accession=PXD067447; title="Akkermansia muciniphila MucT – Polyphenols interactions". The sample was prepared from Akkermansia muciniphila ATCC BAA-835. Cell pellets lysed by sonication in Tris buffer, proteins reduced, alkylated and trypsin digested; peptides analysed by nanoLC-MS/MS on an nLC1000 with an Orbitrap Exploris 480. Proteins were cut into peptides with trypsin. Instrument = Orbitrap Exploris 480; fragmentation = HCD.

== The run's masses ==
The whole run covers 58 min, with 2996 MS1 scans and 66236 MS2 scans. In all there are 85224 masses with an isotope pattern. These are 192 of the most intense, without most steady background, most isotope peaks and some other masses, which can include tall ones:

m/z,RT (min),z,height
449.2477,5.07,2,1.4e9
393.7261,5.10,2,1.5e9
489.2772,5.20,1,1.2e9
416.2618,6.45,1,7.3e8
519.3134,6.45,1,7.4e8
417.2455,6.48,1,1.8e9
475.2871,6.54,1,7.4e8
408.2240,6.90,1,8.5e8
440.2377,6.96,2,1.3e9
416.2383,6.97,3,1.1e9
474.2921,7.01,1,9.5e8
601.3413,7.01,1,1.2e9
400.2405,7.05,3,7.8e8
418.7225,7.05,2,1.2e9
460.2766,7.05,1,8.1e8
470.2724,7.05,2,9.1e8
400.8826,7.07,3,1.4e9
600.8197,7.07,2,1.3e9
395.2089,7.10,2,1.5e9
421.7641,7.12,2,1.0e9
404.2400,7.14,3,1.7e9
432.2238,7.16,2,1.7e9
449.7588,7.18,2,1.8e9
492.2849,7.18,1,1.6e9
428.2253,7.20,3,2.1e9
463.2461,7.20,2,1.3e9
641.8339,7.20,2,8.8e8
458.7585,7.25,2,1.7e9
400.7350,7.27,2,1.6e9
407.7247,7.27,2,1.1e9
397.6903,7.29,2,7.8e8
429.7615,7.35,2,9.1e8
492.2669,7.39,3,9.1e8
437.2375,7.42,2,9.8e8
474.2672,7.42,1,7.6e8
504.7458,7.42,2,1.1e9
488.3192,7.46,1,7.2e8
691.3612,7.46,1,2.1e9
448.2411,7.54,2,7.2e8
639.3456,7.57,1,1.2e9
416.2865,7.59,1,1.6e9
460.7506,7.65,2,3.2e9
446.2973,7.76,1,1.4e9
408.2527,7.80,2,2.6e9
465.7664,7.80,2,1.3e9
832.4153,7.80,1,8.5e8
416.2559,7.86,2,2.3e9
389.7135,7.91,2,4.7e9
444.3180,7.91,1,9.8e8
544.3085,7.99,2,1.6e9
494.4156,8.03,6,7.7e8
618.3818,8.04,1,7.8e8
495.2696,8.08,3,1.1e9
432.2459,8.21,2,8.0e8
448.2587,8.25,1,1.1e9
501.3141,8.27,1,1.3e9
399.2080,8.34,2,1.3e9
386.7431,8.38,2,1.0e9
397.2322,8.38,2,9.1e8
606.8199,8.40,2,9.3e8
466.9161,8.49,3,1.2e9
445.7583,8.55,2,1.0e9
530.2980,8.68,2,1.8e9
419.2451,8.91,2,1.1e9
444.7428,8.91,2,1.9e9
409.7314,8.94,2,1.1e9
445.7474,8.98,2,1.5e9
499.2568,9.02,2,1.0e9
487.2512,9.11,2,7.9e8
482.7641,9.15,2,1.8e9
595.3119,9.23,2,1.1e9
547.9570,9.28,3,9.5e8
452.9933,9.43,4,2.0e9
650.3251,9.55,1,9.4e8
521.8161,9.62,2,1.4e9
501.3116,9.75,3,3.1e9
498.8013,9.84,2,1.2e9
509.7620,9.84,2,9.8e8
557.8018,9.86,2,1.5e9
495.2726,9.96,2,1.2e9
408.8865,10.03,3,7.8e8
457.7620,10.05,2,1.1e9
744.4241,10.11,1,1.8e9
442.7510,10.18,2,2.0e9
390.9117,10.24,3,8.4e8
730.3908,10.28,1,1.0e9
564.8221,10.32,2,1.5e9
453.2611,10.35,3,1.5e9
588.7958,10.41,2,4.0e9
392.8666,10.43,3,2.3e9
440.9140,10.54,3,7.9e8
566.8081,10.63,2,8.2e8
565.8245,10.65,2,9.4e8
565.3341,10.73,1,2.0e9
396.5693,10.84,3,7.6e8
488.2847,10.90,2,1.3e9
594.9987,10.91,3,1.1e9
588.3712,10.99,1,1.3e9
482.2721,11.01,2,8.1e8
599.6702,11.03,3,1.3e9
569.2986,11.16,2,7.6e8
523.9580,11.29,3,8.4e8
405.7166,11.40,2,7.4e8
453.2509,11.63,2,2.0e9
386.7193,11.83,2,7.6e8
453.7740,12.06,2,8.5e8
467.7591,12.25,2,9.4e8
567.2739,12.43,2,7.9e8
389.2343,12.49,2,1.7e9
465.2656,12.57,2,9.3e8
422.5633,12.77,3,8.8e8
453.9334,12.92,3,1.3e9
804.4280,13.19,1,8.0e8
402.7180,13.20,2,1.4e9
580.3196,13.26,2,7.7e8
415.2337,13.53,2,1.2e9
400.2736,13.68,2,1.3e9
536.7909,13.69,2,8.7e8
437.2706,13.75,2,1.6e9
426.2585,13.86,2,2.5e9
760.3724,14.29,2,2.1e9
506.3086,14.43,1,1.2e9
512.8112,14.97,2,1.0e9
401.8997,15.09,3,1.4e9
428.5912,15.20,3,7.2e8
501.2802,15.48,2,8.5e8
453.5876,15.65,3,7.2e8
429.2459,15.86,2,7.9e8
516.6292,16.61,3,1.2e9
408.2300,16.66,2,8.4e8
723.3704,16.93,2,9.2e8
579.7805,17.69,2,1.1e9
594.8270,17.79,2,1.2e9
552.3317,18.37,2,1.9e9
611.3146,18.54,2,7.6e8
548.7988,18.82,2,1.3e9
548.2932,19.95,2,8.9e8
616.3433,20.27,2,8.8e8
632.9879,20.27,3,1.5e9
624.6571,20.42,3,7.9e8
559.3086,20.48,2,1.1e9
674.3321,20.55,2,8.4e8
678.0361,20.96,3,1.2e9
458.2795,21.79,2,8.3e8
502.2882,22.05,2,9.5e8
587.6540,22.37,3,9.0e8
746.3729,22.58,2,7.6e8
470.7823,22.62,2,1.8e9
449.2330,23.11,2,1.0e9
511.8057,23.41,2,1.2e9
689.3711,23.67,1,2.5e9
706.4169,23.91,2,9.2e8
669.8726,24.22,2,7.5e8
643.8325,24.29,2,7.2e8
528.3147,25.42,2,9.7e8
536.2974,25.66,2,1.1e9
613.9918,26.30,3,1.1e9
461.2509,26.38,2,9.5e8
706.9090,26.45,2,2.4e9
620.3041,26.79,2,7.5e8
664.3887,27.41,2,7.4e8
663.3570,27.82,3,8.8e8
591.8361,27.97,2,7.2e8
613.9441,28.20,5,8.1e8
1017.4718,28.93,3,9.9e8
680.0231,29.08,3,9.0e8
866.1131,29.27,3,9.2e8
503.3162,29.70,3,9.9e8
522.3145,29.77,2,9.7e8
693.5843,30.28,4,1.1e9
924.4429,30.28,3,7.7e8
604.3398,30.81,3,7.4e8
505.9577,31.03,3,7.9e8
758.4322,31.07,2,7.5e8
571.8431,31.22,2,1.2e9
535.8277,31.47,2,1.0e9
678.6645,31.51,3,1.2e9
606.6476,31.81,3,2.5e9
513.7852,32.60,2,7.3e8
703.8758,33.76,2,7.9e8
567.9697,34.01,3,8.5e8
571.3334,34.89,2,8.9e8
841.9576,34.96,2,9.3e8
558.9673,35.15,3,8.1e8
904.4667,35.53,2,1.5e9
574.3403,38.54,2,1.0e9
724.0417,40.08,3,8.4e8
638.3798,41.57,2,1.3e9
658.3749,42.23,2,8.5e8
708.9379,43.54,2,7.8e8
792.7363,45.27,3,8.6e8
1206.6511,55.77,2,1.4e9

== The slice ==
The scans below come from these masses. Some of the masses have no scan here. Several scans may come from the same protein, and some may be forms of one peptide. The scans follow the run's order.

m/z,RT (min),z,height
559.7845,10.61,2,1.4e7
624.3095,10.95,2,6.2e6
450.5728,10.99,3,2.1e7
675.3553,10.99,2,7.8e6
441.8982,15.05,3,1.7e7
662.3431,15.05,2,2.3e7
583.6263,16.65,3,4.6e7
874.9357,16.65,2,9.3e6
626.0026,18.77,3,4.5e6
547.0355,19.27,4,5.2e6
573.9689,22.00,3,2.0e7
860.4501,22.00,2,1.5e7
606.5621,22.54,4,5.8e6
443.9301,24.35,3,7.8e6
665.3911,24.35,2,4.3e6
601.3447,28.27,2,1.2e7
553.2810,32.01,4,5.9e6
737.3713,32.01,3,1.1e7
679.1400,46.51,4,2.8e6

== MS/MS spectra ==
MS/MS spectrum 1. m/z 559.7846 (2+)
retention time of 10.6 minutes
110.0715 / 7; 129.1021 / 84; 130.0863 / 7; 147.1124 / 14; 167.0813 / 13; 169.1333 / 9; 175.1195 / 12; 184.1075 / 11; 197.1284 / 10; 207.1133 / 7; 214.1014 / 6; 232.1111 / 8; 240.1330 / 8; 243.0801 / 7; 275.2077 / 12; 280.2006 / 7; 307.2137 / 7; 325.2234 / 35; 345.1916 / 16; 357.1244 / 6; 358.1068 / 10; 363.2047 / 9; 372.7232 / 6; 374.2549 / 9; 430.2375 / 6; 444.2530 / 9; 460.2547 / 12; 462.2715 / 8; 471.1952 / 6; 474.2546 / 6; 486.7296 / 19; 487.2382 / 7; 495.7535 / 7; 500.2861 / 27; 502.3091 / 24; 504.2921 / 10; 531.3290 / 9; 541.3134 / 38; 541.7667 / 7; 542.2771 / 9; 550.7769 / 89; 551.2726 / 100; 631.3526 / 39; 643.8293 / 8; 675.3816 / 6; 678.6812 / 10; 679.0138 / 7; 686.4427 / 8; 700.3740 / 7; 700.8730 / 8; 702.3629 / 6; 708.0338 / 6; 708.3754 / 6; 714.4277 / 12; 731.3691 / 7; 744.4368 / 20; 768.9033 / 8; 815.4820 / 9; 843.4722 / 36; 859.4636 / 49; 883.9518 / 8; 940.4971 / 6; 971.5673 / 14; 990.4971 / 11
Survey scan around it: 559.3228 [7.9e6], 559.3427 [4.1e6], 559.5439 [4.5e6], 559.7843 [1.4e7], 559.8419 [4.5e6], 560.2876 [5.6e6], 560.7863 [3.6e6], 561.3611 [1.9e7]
Putative peptide: QMDLEQARK (confidence 0.99)
Fragment matches: y1 = 147.11 | y3 = 374.25 | y4 = 502.31 | y5 = 631.35 | y6 = 744.44 | y6^2 = 372.72 | y7 = 859.46 | y7^2 = 430.24 | y8 = 990.50 | y8^2 = 495.75 | b8^2 = 486.73 | y1-18 = 129.10 | y1-17 = 130.09 | y8-17^2 = 487.24 | b2-17 = 243.08 | b3-18 = 357.12 | b3-17 = 358.11 | b4-17 = 471.20 | a2 = 232.11 | parent-18^2 = 550.78 | parent-17^2 = 551.27

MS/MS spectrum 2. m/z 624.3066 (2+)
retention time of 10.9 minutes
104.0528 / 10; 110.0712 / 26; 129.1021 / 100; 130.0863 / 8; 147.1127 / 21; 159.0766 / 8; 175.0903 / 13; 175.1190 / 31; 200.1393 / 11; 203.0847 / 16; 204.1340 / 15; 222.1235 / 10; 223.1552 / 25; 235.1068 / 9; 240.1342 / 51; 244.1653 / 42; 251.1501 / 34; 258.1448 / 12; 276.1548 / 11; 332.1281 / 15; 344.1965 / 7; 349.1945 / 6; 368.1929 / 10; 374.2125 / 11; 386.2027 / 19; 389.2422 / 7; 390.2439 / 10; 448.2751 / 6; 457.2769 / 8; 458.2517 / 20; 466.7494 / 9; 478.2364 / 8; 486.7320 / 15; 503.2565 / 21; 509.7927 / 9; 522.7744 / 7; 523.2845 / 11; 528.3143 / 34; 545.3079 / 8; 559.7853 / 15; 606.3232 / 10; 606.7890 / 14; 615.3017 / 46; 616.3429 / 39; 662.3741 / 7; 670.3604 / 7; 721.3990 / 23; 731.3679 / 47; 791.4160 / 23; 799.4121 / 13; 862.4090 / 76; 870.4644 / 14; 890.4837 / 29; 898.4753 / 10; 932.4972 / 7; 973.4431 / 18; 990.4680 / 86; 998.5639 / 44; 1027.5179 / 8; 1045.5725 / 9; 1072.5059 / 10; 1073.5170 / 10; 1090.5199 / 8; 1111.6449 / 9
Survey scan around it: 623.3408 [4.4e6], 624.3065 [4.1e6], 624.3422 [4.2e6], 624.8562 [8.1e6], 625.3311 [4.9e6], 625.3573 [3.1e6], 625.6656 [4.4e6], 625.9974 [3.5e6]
Putative peptide: EKQMDLEQAR (confidence 0.99)
Fragment matches: y1 = 175.12 | y3 = 374.21 | y4 = 503.26 | y5 = 616.34 | y6 = 731.37 | y7 = 862.41 | y8 = 990.47 | y9^2 = 559.79 | b2 = 258.14 | b3 = 386.20 | y8-17 = 973.44 | y8-18^2 = 486.73 | b2-18 = 240.13 | b3-18 = 368.19 | parent-18^2 = 615.30 | imm(M) = 104.05
Probably mixed in: HLKENVPNIGK (2+, m/z 624.86): y1 = 147.11 | y2 = 204.13 | b2 = 251.15 | y5 = 528.31 | b6 = 721.40 | y8 = 870.46 | b8 = 932.50 | y9 = 998.56 | b9 = 1045.57 | y10 = 1111.64

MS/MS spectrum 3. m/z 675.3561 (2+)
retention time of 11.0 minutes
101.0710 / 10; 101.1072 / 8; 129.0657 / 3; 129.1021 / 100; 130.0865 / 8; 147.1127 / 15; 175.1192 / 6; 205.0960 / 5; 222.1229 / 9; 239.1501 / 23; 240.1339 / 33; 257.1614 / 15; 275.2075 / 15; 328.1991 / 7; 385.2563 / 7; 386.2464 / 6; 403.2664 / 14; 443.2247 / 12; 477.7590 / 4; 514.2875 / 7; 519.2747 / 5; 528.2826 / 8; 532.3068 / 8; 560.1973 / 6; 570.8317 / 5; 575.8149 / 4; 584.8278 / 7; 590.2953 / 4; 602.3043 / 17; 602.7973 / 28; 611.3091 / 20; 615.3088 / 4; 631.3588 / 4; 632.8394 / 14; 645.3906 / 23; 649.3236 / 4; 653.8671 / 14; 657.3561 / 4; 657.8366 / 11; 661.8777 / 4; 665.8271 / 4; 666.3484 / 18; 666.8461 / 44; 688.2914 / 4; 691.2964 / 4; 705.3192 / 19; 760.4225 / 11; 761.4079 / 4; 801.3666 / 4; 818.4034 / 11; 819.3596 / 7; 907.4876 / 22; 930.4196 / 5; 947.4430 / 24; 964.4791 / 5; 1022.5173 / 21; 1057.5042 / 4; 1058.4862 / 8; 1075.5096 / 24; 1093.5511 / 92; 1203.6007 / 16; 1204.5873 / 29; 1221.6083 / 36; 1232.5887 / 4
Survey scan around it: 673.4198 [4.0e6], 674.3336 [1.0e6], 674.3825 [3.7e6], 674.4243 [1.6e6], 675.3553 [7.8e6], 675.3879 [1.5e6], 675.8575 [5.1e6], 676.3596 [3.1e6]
Putative peptide: KQADFDLEQKK (confidence 0.99)
Fragment matches: y1 = 147.11 | y2 = 275.21 | y3 = 403.27 | y4 = 532.31 | y5 = 645.39 | y6 = 760.42 | y7 = 907.49 | y8 = 1022.52 | y9 = 1093.55 | y10 = 1221.61 | y10^2 = 611.31 | b2 = 257.16 | b3 = 328.20 | b4 = 443.22 | b5 = 590.30 | b6 = 705.32 | b7 = 818.40 | b8 = 947.44 | b9 = 1075.51 | b10 = 1203.60 | b10^2 = 602.30 | y1-18 = 129.10 | y1-17 = 130.09 | y3-18 = 385.26 | y10-17 = 1204.59 | y10-17^2 = 602.80 | b2-18 = 239.15 | b2-17 = 240.13 | b6-17 = 688.29 | b8-17 = 930.42 | b9-18 = 1057.50 | b9-17 = 1058.49 | a1 = 101.11 | parent-18^2 = 666.35 | parent-17^2 = 666.85 | imm(Q) = 101.07

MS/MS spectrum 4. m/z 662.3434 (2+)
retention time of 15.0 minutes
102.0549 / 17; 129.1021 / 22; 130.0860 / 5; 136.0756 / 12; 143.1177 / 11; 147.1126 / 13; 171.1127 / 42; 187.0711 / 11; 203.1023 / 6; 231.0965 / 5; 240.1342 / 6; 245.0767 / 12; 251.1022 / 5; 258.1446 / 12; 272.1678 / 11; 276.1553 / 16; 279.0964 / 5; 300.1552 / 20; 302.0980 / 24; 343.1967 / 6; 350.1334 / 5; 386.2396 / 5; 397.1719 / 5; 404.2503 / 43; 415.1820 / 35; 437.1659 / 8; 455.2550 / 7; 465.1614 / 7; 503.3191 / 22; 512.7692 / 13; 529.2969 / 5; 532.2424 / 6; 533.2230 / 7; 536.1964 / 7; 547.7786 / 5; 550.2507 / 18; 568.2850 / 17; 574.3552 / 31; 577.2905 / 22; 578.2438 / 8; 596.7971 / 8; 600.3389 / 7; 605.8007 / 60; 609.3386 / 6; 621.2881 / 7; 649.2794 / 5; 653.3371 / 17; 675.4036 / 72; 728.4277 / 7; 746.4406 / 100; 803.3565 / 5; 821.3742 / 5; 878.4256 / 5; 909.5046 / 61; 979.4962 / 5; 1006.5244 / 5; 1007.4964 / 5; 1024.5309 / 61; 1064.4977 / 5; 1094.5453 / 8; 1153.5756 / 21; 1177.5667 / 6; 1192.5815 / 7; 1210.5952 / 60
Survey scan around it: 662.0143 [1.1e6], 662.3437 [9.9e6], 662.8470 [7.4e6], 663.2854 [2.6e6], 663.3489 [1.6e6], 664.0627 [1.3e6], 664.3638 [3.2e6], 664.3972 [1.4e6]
Putative peptide: LGEDYATAVKEK (confidence 0.99)
Fragment matches: y1 = 147.11 | y2 = 276.16 | y3 = 404.25 | y4 = 503.32 | y5 = 574.36 | y6 = 675.40 | y7 = 746.44 | y8 = 909.50 | y8^2 = 455.26 | y9 = 1024.53 | y9^2 = 512.77 | y10 = 1153.58 | y10^2 = 577.29 | y11 = 1210.60 | y11^2 = 605.80 | b2 = 171.11 | b3 = 300.16 | b4 = 415.18 | b5 = 578.24 | b6 = 649.28 | b8 = 821.37 | b11 = 1177.57 | y1-18 = 129.10 | y1-17 = 130.09 | y2-18 = 258.14 | y3-18 = 386.24 | y7-18 = 728.43 | y9-18 = 1006.52 | y9-17 = 1007.50 | y10-18^2 = 568.29 | y11-18 = 1192.58 | y11-18^2 = 596.80 | b4-18 = 397.17 | b8-18 = 803.36 | a2 = 143.12 | a5 = 550.25 | a6 = 621.29 | parent-18^2 = 653.34 | int GE = 187.07 | int ED = 245.08 | int DY-28 = 251.10 | int DY = 279.10 | int GED = 302.10 | int ATAV = 343.20 | int DYA = 350.13 | int GEDY = 465.16 | imm(E) = 102.05 | imm(Y) = 136.08

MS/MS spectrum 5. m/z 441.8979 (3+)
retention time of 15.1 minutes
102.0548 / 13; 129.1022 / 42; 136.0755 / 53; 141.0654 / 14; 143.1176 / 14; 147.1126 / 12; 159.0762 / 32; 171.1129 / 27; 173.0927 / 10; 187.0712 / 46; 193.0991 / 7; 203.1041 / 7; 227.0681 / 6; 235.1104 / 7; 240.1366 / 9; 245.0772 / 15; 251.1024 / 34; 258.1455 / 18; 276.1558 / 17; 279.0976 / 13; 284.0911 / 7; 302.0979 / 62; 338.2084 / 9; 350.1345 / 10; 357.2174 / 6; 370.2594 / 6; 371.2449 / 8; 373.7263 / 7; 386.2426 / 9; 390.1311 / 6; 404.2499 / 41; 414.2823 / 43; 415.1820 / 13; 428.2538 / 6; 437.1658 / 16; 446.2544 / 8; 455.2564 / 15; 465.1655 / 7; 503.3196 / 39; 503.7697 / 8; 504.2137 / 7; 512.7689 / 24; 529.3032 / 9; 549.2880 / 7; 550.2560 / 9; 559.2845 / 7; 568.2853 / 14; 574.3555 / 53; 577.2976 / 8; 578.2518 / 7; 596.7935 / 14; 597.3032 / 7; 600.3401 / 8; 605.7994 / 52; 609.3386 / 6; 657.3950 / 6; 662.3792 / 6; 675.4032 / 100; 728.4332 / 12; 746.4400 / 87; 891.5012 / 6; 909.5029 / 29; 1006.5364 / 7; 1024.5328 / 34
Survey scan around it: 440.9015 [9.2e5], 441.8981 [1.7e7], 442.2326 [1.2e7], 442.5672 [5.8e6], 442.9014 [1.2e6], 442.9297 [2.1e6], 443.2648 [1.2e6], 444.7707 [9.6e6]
Same neutral mass as scan 4, in a different charge state and at about the same time. Shared peaks include scan 4's y5, y6, y7, y8, y8^2, y9, y9^2 and y11^2.
Putative peptide: LGEDYATAVKEK (confidence 0.99)
Fragment matches: y1 = 147.11 | y2 = 276.16 | y3 = 404.25 | y4 = 503.32 | y5 = 574.36 | y6 = 675.40 | y6^2 = 338.21 | y7 = 746.44 | y7^2 = 373.73 | y8 = 909.50 | y8^2 = 455.26 | y9 = 1024.53 | y9^2 = 512.77 | y11^2 = 605.80 | b2 = 171.11 | b4 = 415.18 | b5 = 578.25 | y1-18 = 129.10 | y2-18 = 258.15 | y3-18 = 386.24 | y6-18 = 657.40 | y7-18 = 728.43 | y8-18 = 891.50 | y8-18^2 = 446.25 | y9-18^2 = 503.77 | y10-18^2 = 568.29 | y11-18^2 = 596.79 | a2 = 143.12 | int GE-28 = 159.08 | int AT = 173.09 | int GE = 187.07 | int ED-18 = 227.07 | int ED = 245.08 | int DY-28 = 251.10 | int DY = 279.10 | int GED = 302.10 | int DYA = 350.13 | int AVKE = 428.25 | int GEDY = 465.17 | imm(E) = 102.05 | imm(Y) = 136.08

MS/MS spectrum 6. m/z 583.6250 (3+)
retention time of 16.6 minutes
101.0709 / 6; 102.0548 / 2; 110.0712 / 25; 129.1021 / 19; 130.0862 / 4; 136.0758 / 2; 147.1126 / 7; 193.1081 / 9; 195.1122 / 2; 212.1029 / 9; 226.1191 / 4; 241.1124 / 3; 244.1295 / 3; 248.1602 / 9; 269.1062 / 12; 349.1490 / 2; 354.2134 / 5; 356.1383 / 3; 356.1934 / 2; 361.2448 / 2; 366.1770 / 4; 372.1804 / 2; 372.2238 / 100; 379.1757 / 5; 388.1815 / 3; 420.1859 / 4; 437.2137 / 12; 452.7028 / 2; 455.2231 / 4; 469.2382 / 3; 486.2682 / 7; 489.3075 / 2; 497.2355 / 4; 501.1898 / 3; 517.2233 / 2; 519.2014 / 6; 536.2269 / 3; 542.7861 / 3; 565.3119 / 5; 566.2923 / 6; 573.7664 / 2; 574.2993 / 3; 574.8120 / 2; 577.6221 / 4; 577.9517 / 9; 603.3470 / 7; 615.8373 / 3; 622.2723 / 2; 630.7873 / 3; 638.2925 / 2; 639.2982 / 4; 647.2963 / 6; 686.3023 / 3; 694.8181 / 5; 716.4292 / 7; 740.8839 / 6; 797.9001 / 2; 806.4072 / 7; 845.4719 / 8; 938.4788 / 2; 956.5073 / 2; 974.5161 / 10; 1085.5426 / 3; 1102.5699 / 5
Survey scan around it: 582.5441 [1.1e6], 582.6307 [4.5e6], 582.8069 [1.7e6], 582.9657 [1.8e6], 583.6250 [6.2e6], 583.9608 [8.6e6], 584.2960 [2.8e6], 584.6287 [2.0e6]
Putative peptide: HMSYKQEELNQLTK (confidence 0.99)
Fragment matches: y1 = 147.11 | y2 = 248.16 | y3 = 361.24 | y4 = 489.31 | y5 = 603.35 | y6 = 716.43 | y7 = 845.47 | y8 = 974.52 | y9 = 1102.57 | y10^2 = 615.84 | y12^2 = 740.88 | y13^2 = 806.41 | b2 = 269.11 | b3 = 356.14 | b4 = 519.20 | b5 = 647.30 | b6^2 = 388.18 | b7^2 = 452.70 | b8^2 = 517.22 | b9^2 = 573.77 | b10^2 = 630.79 | b11^2 = 694.82 | y1-18 = 129.10 | y1-17 = 130.09 | y8-18 = 956.51 | y9-17 = 1085.54 | y9-18^2 = 542.79 | b4-18 = 501.19 | b6-18^2 = 379.18 | b10-17^2 = 622.27 | b11-17^2 = 686.30 | a2 = 241.11 | parent-18^3 = 577.62 | parent-17^3 = 577.95 | int LNQ = 356.19 | imm(Q) = 101.07 | imm(E) = 102.05 | imm(H) = 110.07 | imm(Y) = 136.08

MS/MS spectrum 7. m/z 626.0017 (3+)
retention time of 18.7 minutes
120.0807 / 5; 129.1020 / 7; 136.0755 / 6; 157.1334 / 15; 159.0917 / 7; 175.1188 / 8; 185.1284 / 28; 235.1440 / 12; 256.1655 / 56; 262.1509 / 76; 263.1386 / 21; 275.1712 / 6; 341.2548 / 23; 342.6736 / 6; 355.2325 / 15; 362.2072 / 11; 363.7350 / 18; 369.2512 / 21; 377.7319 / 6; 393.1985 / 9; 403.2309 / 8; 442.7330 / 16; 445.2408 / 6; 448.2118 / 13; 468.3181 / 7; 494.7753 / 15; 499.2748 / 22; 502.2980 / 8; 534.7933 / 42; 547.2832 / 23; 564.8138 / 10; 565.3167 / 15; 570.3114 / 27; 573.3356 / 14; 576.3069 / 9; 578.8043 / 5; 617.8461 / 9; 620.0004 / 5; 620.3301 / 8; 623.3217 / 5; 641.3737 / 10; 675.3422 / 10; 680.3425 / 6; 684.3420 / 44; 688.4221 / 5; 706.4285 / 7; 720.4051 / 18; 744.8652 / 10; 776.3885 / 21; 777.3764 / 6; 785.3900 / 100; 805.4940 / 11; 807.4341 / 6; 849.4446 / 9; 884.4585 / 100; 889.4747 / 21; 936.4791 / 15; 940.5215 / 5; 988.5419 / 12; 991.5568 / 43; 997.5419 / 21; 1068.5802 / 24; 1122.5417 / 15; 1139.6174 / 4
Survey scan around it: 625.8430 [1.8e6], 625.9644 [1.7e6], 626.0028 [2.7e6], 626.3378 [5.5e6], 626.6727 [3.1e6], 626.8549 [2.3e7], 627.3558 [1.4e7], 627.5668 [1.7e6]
Putative peptide: RLKNELGESEFAVQGAK (confidence 0.90)
Fragment matches: y3 = 275.17 | y4 = 403.23 | y5 = 502.30 | y6 = 573.34 | y7 = 720.41 | y8 = 849.44 | y9 = 936.48 | y11 = 1122.54 | b5 = 641.37 | b6^2 = 377.73 | b8 = 940.52 | b10^2 = 578.80 | y1-18 = 129.10 | parent-18^3 = 620.00 | parent-17^3 = 620.33 | imm(F) = 120.08
Probably mixed in: LAAIVTHVADSR (2+, m/z 626.86): y1 = 175.12 | b2 = 185.13 | b3 = 256.17 | y2 = 262.15 | b4 = 369.25 | y4 = 448.21 | b5 = 468.32 | y5 = 547.28 | y6 = 684.34 | b7 = 706.43 | y7 = 785.39 | b8 = 805.49 | y8 = 884.46 | b10 = 991.56 | y9 = 997.54 | y10 = 1068.58 | y11 = 1139.62

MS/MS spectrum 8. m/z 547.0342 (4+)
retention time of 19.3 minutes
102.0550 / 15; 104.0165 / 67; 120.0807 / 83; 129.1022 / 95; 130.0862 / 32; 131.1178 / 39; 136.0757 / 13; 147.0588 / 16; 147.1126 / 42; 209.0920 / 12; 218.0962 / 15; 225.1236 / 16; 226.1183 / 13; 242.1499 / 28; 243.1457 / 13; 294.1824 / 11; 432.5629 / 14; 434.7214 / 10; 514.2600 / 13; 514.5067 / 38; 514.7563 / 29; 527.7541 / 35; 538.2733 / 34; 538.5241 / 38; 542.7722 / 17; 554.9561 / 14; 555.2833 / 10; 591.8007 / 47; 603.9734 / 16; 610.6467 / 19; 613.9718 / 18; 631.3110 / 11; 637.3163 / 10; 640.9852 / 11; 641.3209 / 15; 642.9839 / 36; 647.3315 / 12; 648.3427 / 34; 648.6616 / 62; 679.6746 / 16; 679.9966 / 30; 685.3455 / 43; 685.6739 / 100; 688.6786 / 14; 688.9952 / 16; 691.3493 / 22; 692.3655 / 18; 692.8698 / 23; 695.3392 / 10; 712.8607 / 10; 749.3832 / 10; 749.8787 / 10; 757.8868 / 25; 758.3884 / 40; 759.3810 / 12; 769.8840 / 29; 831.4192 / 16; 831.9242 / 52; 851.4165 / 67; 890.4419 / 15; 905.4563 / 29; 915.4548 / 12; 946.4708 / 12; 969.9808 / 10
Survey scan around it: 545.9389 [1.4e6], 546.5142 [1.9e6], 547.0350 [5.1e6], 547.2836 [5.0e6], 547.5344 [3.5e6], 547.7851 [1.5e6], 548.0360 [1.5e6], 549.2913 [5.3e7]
Putative peptide: LQNKYNELKADREMASFK (confidence 0.99)
Fragment matches: y1 = 147.11 | y2 = 294.18 | y7^2 = 434.72 | y9^2 = 527.75 | y10^2 = 591.80 | y11^2 = 648.34 | y11^3 = 432.56 | y12^2 = 712.86 | y13^2 = 769.88 | y14^2 = 851.42 | y15^2 = 915.45 | y15^3 = 610.65 | y16^3 = 648.66 | y17^3 = 691.35 | b2 = 242.15 | b7 = 890.44 | b16^2 = 946.47 | b16^3 = 631.31 | y1-18 = 129.10 | y1-17 = 130.09 | b2-17 = 225.12 | parent-17^4 = 542.77 | imm(E) = 102.06 | imm(F) = 120.08 | imm(Y) = 136.08

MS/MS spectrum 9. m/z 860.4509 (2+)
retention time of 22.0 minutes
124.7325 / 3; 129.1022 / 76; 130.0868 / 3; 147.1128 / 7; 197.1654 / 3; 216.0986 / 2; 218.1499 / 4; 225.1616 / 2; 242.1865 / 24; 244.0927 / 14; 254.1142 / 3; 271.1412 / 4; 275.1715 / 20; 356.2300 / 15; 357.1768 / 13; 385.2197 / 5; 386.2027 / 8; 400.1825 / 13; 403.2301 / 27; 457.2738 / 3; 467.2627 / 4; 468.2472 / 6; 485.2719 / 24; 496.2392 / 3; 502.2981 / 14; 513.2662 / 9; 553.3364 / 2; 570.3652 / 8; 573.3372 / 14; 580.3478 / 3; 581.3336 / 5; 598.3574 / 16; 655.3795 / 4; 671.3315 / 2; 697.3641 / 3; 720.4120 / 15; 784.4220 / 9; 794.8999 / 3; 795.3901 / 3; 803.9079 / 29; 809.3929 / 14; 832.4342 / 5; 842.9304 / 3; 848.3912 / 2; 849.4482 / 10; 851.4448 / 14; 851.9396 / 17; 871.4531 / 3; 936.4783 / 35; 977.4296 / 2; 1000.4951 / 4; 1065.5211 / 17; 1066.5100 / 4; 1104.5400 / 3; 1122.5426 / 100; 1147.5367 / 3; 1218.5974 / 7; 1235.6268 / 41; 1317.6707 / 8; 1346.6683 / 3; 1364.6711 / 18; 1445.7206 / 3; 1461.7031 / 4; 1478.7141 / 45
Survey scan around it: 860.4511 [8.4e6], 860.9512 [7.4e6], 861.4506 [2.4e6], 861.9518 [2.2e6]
Against scan 7, this peptide measures about 156.10 Da lighter. The peaks in common include scan 7's y3, y4, y5, y6, y8, y9 and y11. Shifted by that mass: scan 7's b5 to 485.27 (b4 here), b8 to 784.42 (b7 here).
Putative peptide: LKNELGESEFAVQGAK (confidence 0.99)
Fragment matches: y1 = 147.11 | y2 = 218.15 | y3 = 275.17 | y4 = 403.23 | y5 = 502.30 | y6 = 573.34 | y8 = 849.45 | y9 = 936.48 | y10 = 1065.52 | y11 = 1122.54 | y12 = 1235.63 | y13 = 1364.67 | y14 = 1478.71 | y15^2 = 803.91 | b2 = 242.19 | b3 = 356.23 | b4 = 485.27 | b5 = 598.36 | b6 = 655.38 | b7 = 784.42 | b8 = 871.45 | b9 = 1000.50 | b11 = 1218.60 | b12 = 1317.67 | b13 = 1445.72 | y1-18 = 129.10 | y1-17 = 130.09 | y4-18 = 385.22 | y4-17 = 386.20 | y11-18 = 1104.54 | y13-18 = 1346.67 | y15-18^2 = 794.90 | y15-17^2 = 795.39 | b2-17 = 225.16 | b4-18 = 467.26 | b4-17 = 468.25 | b5-18 = 580.35 | b5-17 = 581.33 | a4 = 457.27 | a5 = 570.37 | parent-18^2 = 851.44 | parent-17^2 = 851.94 | int NE-28 = 216.10 | int NE = 244.09 | int NEL = 357.18

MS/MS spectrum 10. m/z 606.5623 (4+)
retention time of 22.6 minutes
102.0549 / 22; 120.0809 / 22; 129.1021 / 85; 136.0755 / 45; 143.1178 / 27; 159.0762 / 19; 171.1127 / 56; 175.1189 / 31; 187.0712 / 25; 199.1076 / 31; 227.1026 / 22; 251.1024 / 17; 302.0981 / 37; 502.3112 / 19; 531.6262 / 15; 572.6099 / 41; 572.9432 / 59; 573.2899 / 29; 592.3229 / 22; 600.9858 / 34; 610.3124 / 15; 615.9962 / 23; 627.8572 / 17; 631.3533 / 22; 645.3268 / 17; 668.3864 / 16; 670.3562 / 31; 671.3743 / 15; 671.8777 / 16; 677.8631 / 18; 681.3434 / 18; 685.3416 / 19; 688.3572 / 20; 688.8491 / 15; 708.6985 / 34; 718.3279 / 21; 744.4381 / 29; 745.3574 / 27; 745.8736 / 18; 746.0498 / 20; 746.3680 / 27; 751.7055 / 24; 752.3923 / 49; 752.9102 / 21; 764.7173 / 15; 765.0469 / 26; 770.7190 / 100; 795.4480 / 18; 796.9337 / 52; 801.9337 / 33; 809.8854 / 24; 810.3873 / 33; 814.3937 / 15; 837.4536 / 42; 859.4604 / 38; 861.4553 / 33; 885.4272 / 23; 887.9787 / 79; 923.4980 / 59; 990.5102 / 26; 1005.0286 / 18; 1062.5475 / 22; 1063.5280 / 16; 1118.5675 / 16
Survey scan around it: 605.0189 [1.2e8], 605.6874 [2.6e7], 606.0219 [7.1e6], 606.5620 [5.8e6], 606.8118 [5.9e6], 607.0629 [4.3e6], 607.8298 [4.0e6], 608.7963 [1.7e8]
Against scan 4, the neutral mass is about 1099.55 Da heavier. The peaks in common include that scan's b2. Shifted by that mass, divided by the ion's charge: scan 4's y8^2 to 1005.03 (y17^2 here), y9^2 to 1062.55 (y18^2 here).
Putative peptide: LGEDYATAVKEKQMDLEQARK (confidence 0.99)
Fragment matches: y4 = 502.31 | y5 = 631.35 | y6 = 744.44 | y7 = 859.46 | y8 = 990.51 | y9 = 1118.57 | y11^2 = 688.36 | y12^2 = 752.39 | y13^2 = 801.93 | y14^2 = 837.45 | y15^2 = 887.98 | y15^3 = 592.32 | y16^2 = 923.50 | y16^3 = 616.00 | y17^2 = 1005.03 | y17^3 = 670.36 | y18^2 = 1062.55 | y18^3 = 708.70 | y19^3 = 751.71 | y20^3 = 770.72 | b2 = 171.11 | y1-18 = 129.10 | a2 = 143.12 | int GE-28 = 159.08 | int GE = 187.07 | int GED = 302.10 | imm(E) = 102.05 | imm(Y) = 136.08

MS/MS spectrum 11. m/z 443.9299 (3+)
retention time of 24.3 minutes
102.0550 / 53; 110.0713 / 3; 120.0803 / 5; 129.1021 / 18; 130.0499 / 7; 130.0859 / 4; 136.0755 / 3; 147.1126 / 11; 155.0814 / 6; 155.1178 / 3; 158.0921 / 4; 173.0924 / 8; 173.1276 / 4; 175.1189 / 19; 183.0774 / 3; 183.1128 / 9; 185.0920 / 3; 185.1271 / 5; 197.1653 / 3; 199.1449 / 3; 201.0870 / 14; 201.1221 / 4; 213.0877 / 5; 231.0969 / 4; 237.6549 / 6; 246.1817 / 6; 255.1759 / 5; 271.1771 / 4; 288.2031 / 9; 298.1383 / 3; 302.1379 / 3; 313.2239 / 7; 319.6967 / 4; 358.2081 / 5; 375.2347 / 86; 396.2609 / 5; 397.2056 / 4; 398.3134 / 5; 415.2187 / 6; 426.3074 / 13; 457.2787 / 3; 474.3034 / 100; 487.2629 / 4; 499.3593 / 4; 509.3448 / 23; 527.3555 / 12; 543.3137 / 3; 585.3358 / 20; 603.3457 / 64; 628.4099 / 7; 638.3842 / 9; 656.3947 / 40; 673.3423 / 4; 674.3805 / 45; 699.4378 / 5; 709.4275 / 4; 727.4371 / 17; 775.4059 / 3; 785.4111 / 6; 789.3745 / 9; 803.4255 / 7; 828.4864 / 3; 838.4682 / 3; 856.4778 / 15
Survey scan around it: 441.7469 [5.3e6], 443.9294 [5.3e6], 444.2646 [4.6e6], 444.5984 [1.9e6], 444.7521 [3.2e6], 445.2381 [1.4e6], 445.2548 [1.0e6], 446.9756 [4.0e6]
Putative peptide: KIALTEAEVSLR (confidence 0.99)
Fragment matches: y1 = 175.12 | y2 = 288.20 | y3 = 375.23 | y4 = 474.30 | y4^2 = 237.65 | y5 = 603.35 | y6 = 674.38 | y7 = 803.43 | b3 = 313.22 | b4 = 426.31 | b5 = 527.36 | b6 = 656.39 | b7 = 727.44 | b8 = 856.48 | y1-17 = 158.09 | y2-17 = 271.18 | y3-17 = 358.21 | y4-17 = 457.28 | y5-18 = 585.34 | y7-18 = 785.41 | b5-18 = 509.34 | b5-18^2 = 255.18 | b6-18 = 638.38 | b6-18^2 = 319.70 | b7-18 = 709.43 | b8-18 = 838.47 | a4 = 398.31 | a5 = 499.36 | a7 = 699.44 | a8 = 828.49 | int EA-28 = 173.09 | int SL-28 = 173.13 | int EA-18 = 183.08 | int SL-18 = 183.11 | int IA = 185.13 | int EA = 201.09 | int SL = 201.12 | int TE-18 = 213.09 | int TE = 231.10 | int ALTE = 415.22 | imm(E) = 102.06

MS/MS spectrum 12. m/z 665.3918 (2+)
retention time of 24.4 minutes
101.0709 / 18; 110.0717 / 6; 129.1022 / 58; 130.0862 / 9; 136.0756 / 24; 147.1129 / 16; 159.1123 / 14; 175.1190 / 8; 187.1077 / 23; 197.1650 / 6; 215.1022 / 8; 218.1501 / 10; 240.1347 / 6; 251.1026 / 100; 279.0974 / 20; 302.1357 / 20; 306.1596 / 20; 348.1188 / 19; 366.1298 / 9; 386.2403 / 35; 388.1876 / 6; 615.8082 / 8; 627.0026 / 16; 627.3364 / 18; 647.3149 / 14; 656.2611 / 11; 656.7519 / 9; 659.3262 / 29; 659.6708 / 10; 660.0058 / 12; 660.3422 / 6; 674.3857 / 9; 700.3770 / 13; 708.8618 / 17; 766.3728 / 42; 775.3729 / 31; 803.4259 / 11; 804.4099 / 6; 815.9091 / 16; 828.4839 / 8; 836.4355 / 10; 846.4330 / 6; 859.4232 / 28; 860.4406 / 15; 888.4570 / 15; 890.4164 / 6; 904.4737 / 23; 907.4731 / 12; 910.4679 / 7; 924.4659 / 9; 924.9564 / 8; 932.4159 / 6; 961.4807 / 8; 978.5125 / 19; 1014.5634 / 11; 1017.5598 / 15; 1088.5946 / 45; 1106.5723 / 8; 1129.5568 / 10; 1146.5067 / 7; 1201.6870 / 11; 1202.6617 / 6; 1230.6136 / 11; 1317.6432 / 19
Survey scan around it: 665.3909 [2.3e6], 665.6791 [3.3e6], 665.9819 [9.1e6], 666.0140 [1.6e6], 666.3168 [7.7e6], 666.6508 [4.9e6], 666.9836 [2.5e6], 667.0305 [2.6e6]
Same neutral mass as scan 11, at another charge and at about the same time. Shared peaks include that scan's y1, y6 and y7.
Putative peptide: KIALTEAEVSLR (confidence 0.90)
Fragment matches: y1 = 175.12 | y6 = 674.39 | y7 = 803.43 | y8 = 904.47 | y9 = 1017.56 | y10 = 1088.59 | y11 = 1201.69
Probably mixed in: DYSVDVSTDGEKWQPAAK (3+, m/z 665.98): y1 = 147.11 | y2 = 218.15 | b2 = 279.10 | b3 = 366.13 | y4 = 386.24 | y6 = 700.38 | y10 = 1129.56 | y11 = 1230.61 | y12 = 1317.64

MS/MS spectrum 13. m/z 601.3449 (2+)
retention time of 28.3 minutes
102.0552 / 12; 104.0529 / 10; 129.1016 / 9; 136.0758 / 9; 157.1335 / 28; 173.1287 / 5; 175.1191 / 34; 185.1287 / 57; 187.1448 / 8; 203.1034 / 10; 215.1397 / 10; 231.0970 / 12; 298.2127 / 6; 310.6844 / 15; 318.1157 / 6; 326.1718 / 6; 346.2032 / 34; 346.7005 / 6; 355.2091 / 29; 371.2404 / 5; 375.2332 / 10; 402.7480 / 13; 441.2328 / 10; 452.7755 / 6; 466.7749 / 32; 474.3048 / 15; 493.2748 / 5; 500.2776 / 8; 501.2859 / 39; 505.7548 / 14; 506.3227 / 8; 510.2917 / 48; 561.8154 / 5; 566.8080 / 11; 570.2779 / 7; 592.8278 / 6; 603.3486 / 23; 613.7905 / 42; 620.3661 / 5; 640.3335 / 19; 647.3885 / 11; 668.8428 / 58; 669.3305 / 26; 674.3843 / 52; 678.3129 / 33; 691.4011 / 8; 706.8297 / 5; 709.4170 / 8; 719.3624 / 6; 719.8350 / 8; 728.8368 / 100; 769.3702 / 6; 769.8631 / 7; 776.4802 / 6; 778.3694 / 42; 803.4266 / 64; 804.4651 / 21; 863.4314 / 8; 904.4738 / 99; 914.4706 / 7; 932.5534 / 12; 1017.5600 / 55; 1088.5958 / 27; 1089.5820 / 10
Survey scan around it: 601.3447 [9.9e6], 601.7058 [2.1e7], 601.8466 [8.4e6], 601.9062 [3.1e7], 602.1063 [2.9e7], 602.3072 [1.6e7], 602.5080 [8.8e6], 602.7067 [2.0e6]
Compared with scan 11, the neutral mass is about 128.09 Da lighter. Recurring here: scan 11's y1, y3, y4, y5, y6 and y7. Shifted by that mass: that scan's b3 to 185.13 (b2 here), b4 to 298.21 (b3 here).
Putative peptide: IALTEAEVSLR (confidence 0.99)
Fragment matches: y1 = 175.12 | y3 = 375.23 | y4 = 474.30 | y5 = 603.35 | y6 = 674.38 | y7 = 803.43 | y8 = 904.47 | y9 = 1017.56 | y10 = 1088.60 | b2 = 185.13 | b3 = 298.21 | y9-18^2 = 500.28 | b5-18 = 510.29 | a2 = 157.13 | parent-17^2 = 592.83 | int LT-28 = 187.14 | int TE-28 = 203.10 | int LT = 215.14 | int TE = 231.10 | imm(E) = 102.06

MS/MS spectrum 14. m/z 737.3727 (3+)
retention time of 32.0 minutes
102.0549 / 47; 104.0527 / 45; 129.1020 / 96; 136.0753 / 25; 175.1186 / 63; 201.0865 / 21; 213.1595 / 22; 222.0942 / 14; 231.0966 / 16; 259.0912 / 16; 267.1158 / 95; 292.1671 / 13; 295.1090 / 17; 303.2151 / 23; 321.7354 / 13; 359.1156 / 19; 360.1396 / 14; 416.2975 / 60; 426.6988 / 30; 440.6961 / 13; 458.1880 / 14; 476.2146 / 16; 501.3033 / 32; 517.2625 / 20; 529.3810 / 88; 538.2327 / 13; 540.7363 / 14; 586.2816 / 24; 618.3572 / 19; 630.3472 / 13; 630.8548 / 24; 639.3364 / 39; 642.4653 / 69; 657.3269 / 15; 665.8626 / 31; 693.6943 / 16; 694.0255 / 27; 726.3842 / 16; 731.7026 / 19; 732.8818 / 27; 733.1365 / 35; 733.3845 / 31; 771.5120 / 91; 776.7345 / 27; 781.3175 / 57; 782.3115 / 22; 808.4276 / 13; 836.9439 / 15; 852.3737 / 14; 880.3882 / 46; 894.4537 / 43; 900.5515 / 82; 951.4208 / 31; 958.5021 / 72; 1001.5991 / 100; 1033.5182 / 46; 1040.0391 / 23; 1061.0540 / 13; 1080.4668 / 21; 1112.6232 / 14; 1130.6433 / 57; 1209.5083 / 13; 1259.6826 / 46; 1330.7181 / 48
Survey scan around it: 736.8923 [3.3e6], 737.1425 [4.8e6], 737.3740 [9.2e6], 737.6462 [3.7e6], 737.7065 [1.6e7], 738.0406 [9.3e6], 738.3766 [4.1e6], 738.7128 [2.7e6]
Putative peptide: MYKDDQVAEETEEIILKR (confidence 0.99)
Fragment matches: y1 = 175.12 | y2 = 303.22 | y3 = 416.30 | y4 = 529.38 | y5 = 642.47 | y5^2 = 321.74 | y6 = 771.51 | y7 = 900.55 | y8 = 1001.60 | y8^2 = 501.30 | y9 = 1130.64 | y10 = 1259.68 | y10^2 = 630.35 | y11 = 1330.72 | y11^2 = 665.86 | y14^2 = 836.94 | y15^2 = 894.45 | y16^2 = 958.50 | y16^3 = 639.34 | y17^2 = 1040.04 | y17^3 = 693.69 | b2 = 295.11 | b4 = 538.23 | b6 = 781.32 | b7 = 880.39 | b7^2 = 440.70 | b8 = 951.42 | b8^2 = 476.21 | b9 = 1080.47 | b9^2 = 540.74 | b10 = 1209.51 | y9-18 = 1112.62 | a2 = 267.12 | parent-17^3 = 731.70 | int AE = 201.09 | int ET = 231.10 | int EE = 259.09 | int YK = 292.17 | int EET = 360.14 | int DDQV = 458.19 | imm(E) = 102.05 | imm(M) = 104.05 | imm(Y) = 136.08 | y17^3 isotope = 694.03

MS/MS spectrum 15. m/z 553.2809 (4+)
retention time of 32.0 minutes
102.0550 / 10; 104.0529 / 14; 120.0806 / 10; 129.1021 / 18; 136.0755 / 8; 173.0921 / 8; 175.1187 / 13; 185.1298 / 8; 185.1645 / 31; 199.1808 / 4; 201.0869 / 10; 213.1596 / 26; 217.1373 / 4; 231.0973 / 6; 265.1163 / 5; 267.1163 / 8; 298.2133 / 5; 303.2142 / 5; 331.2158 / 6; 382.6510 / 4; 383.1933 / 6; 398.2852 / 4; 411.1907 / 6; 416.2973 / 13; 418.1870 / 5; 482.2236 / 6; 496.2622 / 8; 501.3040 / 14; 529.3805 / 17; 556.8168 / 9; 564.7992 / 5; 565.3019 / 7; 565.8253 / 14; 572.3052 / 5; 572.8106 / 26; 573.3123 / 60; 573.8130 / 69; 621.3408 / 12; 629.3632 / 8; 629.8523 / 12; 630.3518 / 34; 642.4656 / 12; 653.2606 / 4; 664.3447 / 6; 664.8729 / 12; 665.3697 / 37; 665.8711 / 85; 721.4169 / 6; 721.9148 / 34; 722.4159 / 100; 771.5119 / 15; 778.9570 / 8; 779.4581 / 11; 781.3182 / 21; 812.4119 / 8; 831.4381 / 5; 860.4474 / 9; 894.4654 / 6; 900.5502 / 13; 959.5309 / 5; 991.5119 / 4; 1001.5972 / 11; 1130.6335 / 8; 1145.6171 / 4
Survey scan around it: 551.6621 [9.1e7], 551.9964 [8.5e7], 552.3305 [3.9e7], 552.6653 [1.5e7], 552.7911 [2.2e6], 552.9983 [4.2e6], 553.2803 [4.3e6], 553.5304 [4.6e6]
Same neutral mass as scan 14, in a different charge state and at about the same time. Shared peaks include that scan's y6, y7, y8, y8^2, y9, y10^2, y11^2 and y15^2.
Putative peptide: MYKDDQVAEETEEIILKR (confidence 0.99)
Fragment matches: y1 = 175.12 | y2 = 303.21 | y3 = 416.30 | y4 = 529.38 | y5 = 642.47 | y6 = 771.51 | y7 = 900.55 | y8 = 1001.60 | y8^2 = 501.30 | y9 = 1130.63 | y9^2 = 565.83 | y10^2 = 630.35 | y11^2 = 665.87 | y15^2 = 894.47 | b5 = 653.26 | b6 = 781.32 | y3-18 = 398.29 | y9-18^2 = 556.82 | y10-18^2 = 621.34 | b6-17^2 = 382.65 | a2 = 267.12 | imm(E) = 102.06 | imm(M) = 104.05 | imm(Y) = 136.08

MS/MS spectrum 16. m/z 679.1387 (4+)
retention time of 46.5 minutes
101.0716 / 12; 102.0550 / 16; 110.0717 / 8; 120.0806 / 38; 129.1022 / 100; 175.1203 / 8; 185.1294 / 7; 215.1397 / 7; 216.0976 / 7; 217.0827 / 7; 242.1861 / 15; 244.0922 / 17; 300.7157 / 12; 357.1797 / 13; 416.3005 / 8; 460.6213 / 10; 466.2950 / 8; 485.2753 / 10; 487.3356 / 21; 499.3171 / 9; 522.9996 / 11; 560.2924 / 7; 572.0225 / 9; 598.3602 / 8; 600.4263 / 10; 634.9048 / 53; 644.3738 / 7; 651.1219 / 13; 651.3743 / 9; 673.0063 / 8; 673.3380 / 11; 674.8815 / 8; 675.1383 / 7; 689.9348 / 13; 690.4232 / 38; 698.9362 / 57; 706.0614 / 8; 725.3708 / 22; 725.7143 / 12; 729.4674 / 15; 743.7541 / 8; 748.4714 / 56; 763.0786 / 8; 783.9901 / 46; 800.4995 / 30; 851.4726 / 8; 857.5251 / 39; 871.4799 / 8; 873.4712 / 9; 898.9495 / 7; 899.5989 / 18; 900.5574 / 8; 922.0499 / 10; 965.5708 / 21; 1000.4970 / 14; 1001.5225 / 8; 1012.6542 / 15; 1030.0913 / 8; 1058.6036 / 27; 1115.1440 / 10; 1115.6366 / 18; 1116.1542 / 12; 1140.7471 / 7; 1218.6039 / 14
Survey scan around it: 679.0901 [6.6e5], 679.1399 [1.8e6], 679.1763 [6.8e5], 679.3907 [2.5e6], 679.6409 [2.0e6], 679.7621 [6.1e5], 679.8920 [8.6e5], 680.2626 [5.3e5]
Against scan 9, the neutral mass is about 993.64 Da heavier. Recurring here: that scan's b2, b4, b5, b9 and b11. Shifted by that mass: scan 9's y1 to 1140.75 (y10 here).
Putative peptide: LKNELGESEFAVQGAKLVAELAKLR (confidence 0.99)
Fragment matches: y1 = 175.12 | y3 = 416.30 | y4 = 487.34 | y5 = 600.43 | y5^2 = 300.72 | y6 = 729.47 | y7 = 800.50 | y9 = 1012.65 | y10 = 1140.75 | y12^2 = 634.90 | y13^2 = 698.94 | y13^3 = 466.30 | y14^2 = 748.47 | y14^3 = 499.32 | y15^2 = 783.99 | y15^3 = 523.00 | y16^2 = 857.53 | y16^3 = 572.02 | y17^2 = 922.05 | y18^2 = 965.57 | y19^2 = 1030.09 | y20^2 = 1058.60 | y20^3 = 706.06 | y21^2 = 1115.14 | y21^3 = 743.75 | b2 = 242.19 | b4 = 485.28 | b5 = 598.36 | b9 = 1000.50 | b11 = 1218.60 | y13-18^2 = 689.93 | y13-17^2 = 690.42 | parent-17^4 = 674.88 | int LA = 185.13 | int NE-28 = 216.10 | int ES = 217.08 | int NE = 244.09 | int NEL = 357.18 | imm(Q) = 101.07 | imm(E) = 102.06 | imm(F) = 120.08 | parent-17^4 isotope = 675.14 | y21^2 isotope = 1115.64

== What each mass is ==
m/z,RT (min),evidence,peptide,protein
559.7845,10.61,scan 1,QMDLEQARK,HlyD family efflux transporter periplasmic adaptor subunit (B2UPZ6)
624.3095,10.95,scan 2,EKQMDLEQAR,HlyD family efflux transporter periplasmic adaptor subunit (B2UPZ6)
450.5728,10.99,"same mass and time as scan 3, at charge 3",KQADFDLEQKK,HlyD family efflux transporter periplasmic adaptor subunit (B2UPZ6)
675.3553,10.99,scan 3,KQADFDLEQKK,HlyD family efflux transporter periplasmic adaptor subunit (B2UPZ6)
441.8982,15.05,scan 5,LGEDYATAVKEK,HlyD family efflux transporter periplasmic adaptor subunit (B2UPZ6)
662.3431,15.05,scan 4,LGEDYATAVKEK,HlyD family efflux transporter periplasmic adaptor subunit (B2UPZ6)
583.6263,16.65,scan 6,HMSYKQEELNQLTK,HlyD family efflux transporter periplasmic adaptor subunit (B2UPZ6)
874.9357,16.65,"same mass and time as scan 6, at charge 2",HMSYKQEELNQLTK,HlyD family efflux transporter periplasmic adaptor subunit (B2UPZ6)
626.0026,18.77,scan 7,RLKNELGESEFAVQGAK,HlyD family efflux transporter periplasmic adaptor subunit (B2UPZ6)
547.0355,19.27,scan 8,LQNKYNELKADREMASFK,HlyD family efflux transporter periplasmic adaptor subunit (B2UPZ6)
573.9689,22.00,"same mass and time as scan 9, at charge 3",LKNELGESEFAVQGAK,HlyD family efflux transporter periplasmic adaptor subunit (B2UPZ6)
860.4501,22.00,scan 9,LKNELGESEFAVQGAK,HlyD family efflux transporter periplasmic adaptor subunit (B2UPZ6)
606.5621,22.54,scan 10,LGEDYATAVKEKQMDLEQARK,HlyD family efflux transporter periplasmic adaptor subunit (B2UPZ6)
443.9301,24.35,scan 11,KIALTEAEVSLR,HlyD family efflux transporter periplasmic adaptor subunit (B2UPZ6)
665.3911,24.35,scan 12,KIALTEAEVSLR,HlyD family efflux transporter periplasmic adaptor subunit (B2UPZ6)
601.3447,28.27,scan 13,IALTEAEVSLR,HlyD family efflux transporter periplasmic adaptor subunit (B2UPZ6)
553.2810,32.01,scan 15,MYKDDQVAEETEEIILKR,HlyD family efflux transporter periplasmic adaptor subunit (B2UPZ6)
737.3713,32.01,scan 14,MYKDDQVAEETEEIILKR,HlyD family efflux transporter periplasmic adaptor subunit (B2UPZ6)
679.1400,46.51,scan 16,LKNELGESEFAVQGAKLVAELAKLR,HlyD family efflux transporter periplasmic adaptor subunit (B2UPZ6)

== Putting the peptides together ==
- Scans 1, 2, 3, 4, 5, 6, 7, 8, 9, 10, 11, 12, 13, 14, 15 and 16: 13 peptides of HlyD family efflux transporter periplasmic adaptor subunit (Amuc_0694, B2UPZ6). These scans cover residues 151-207, 212-253 and 255-272 of its 394 residues.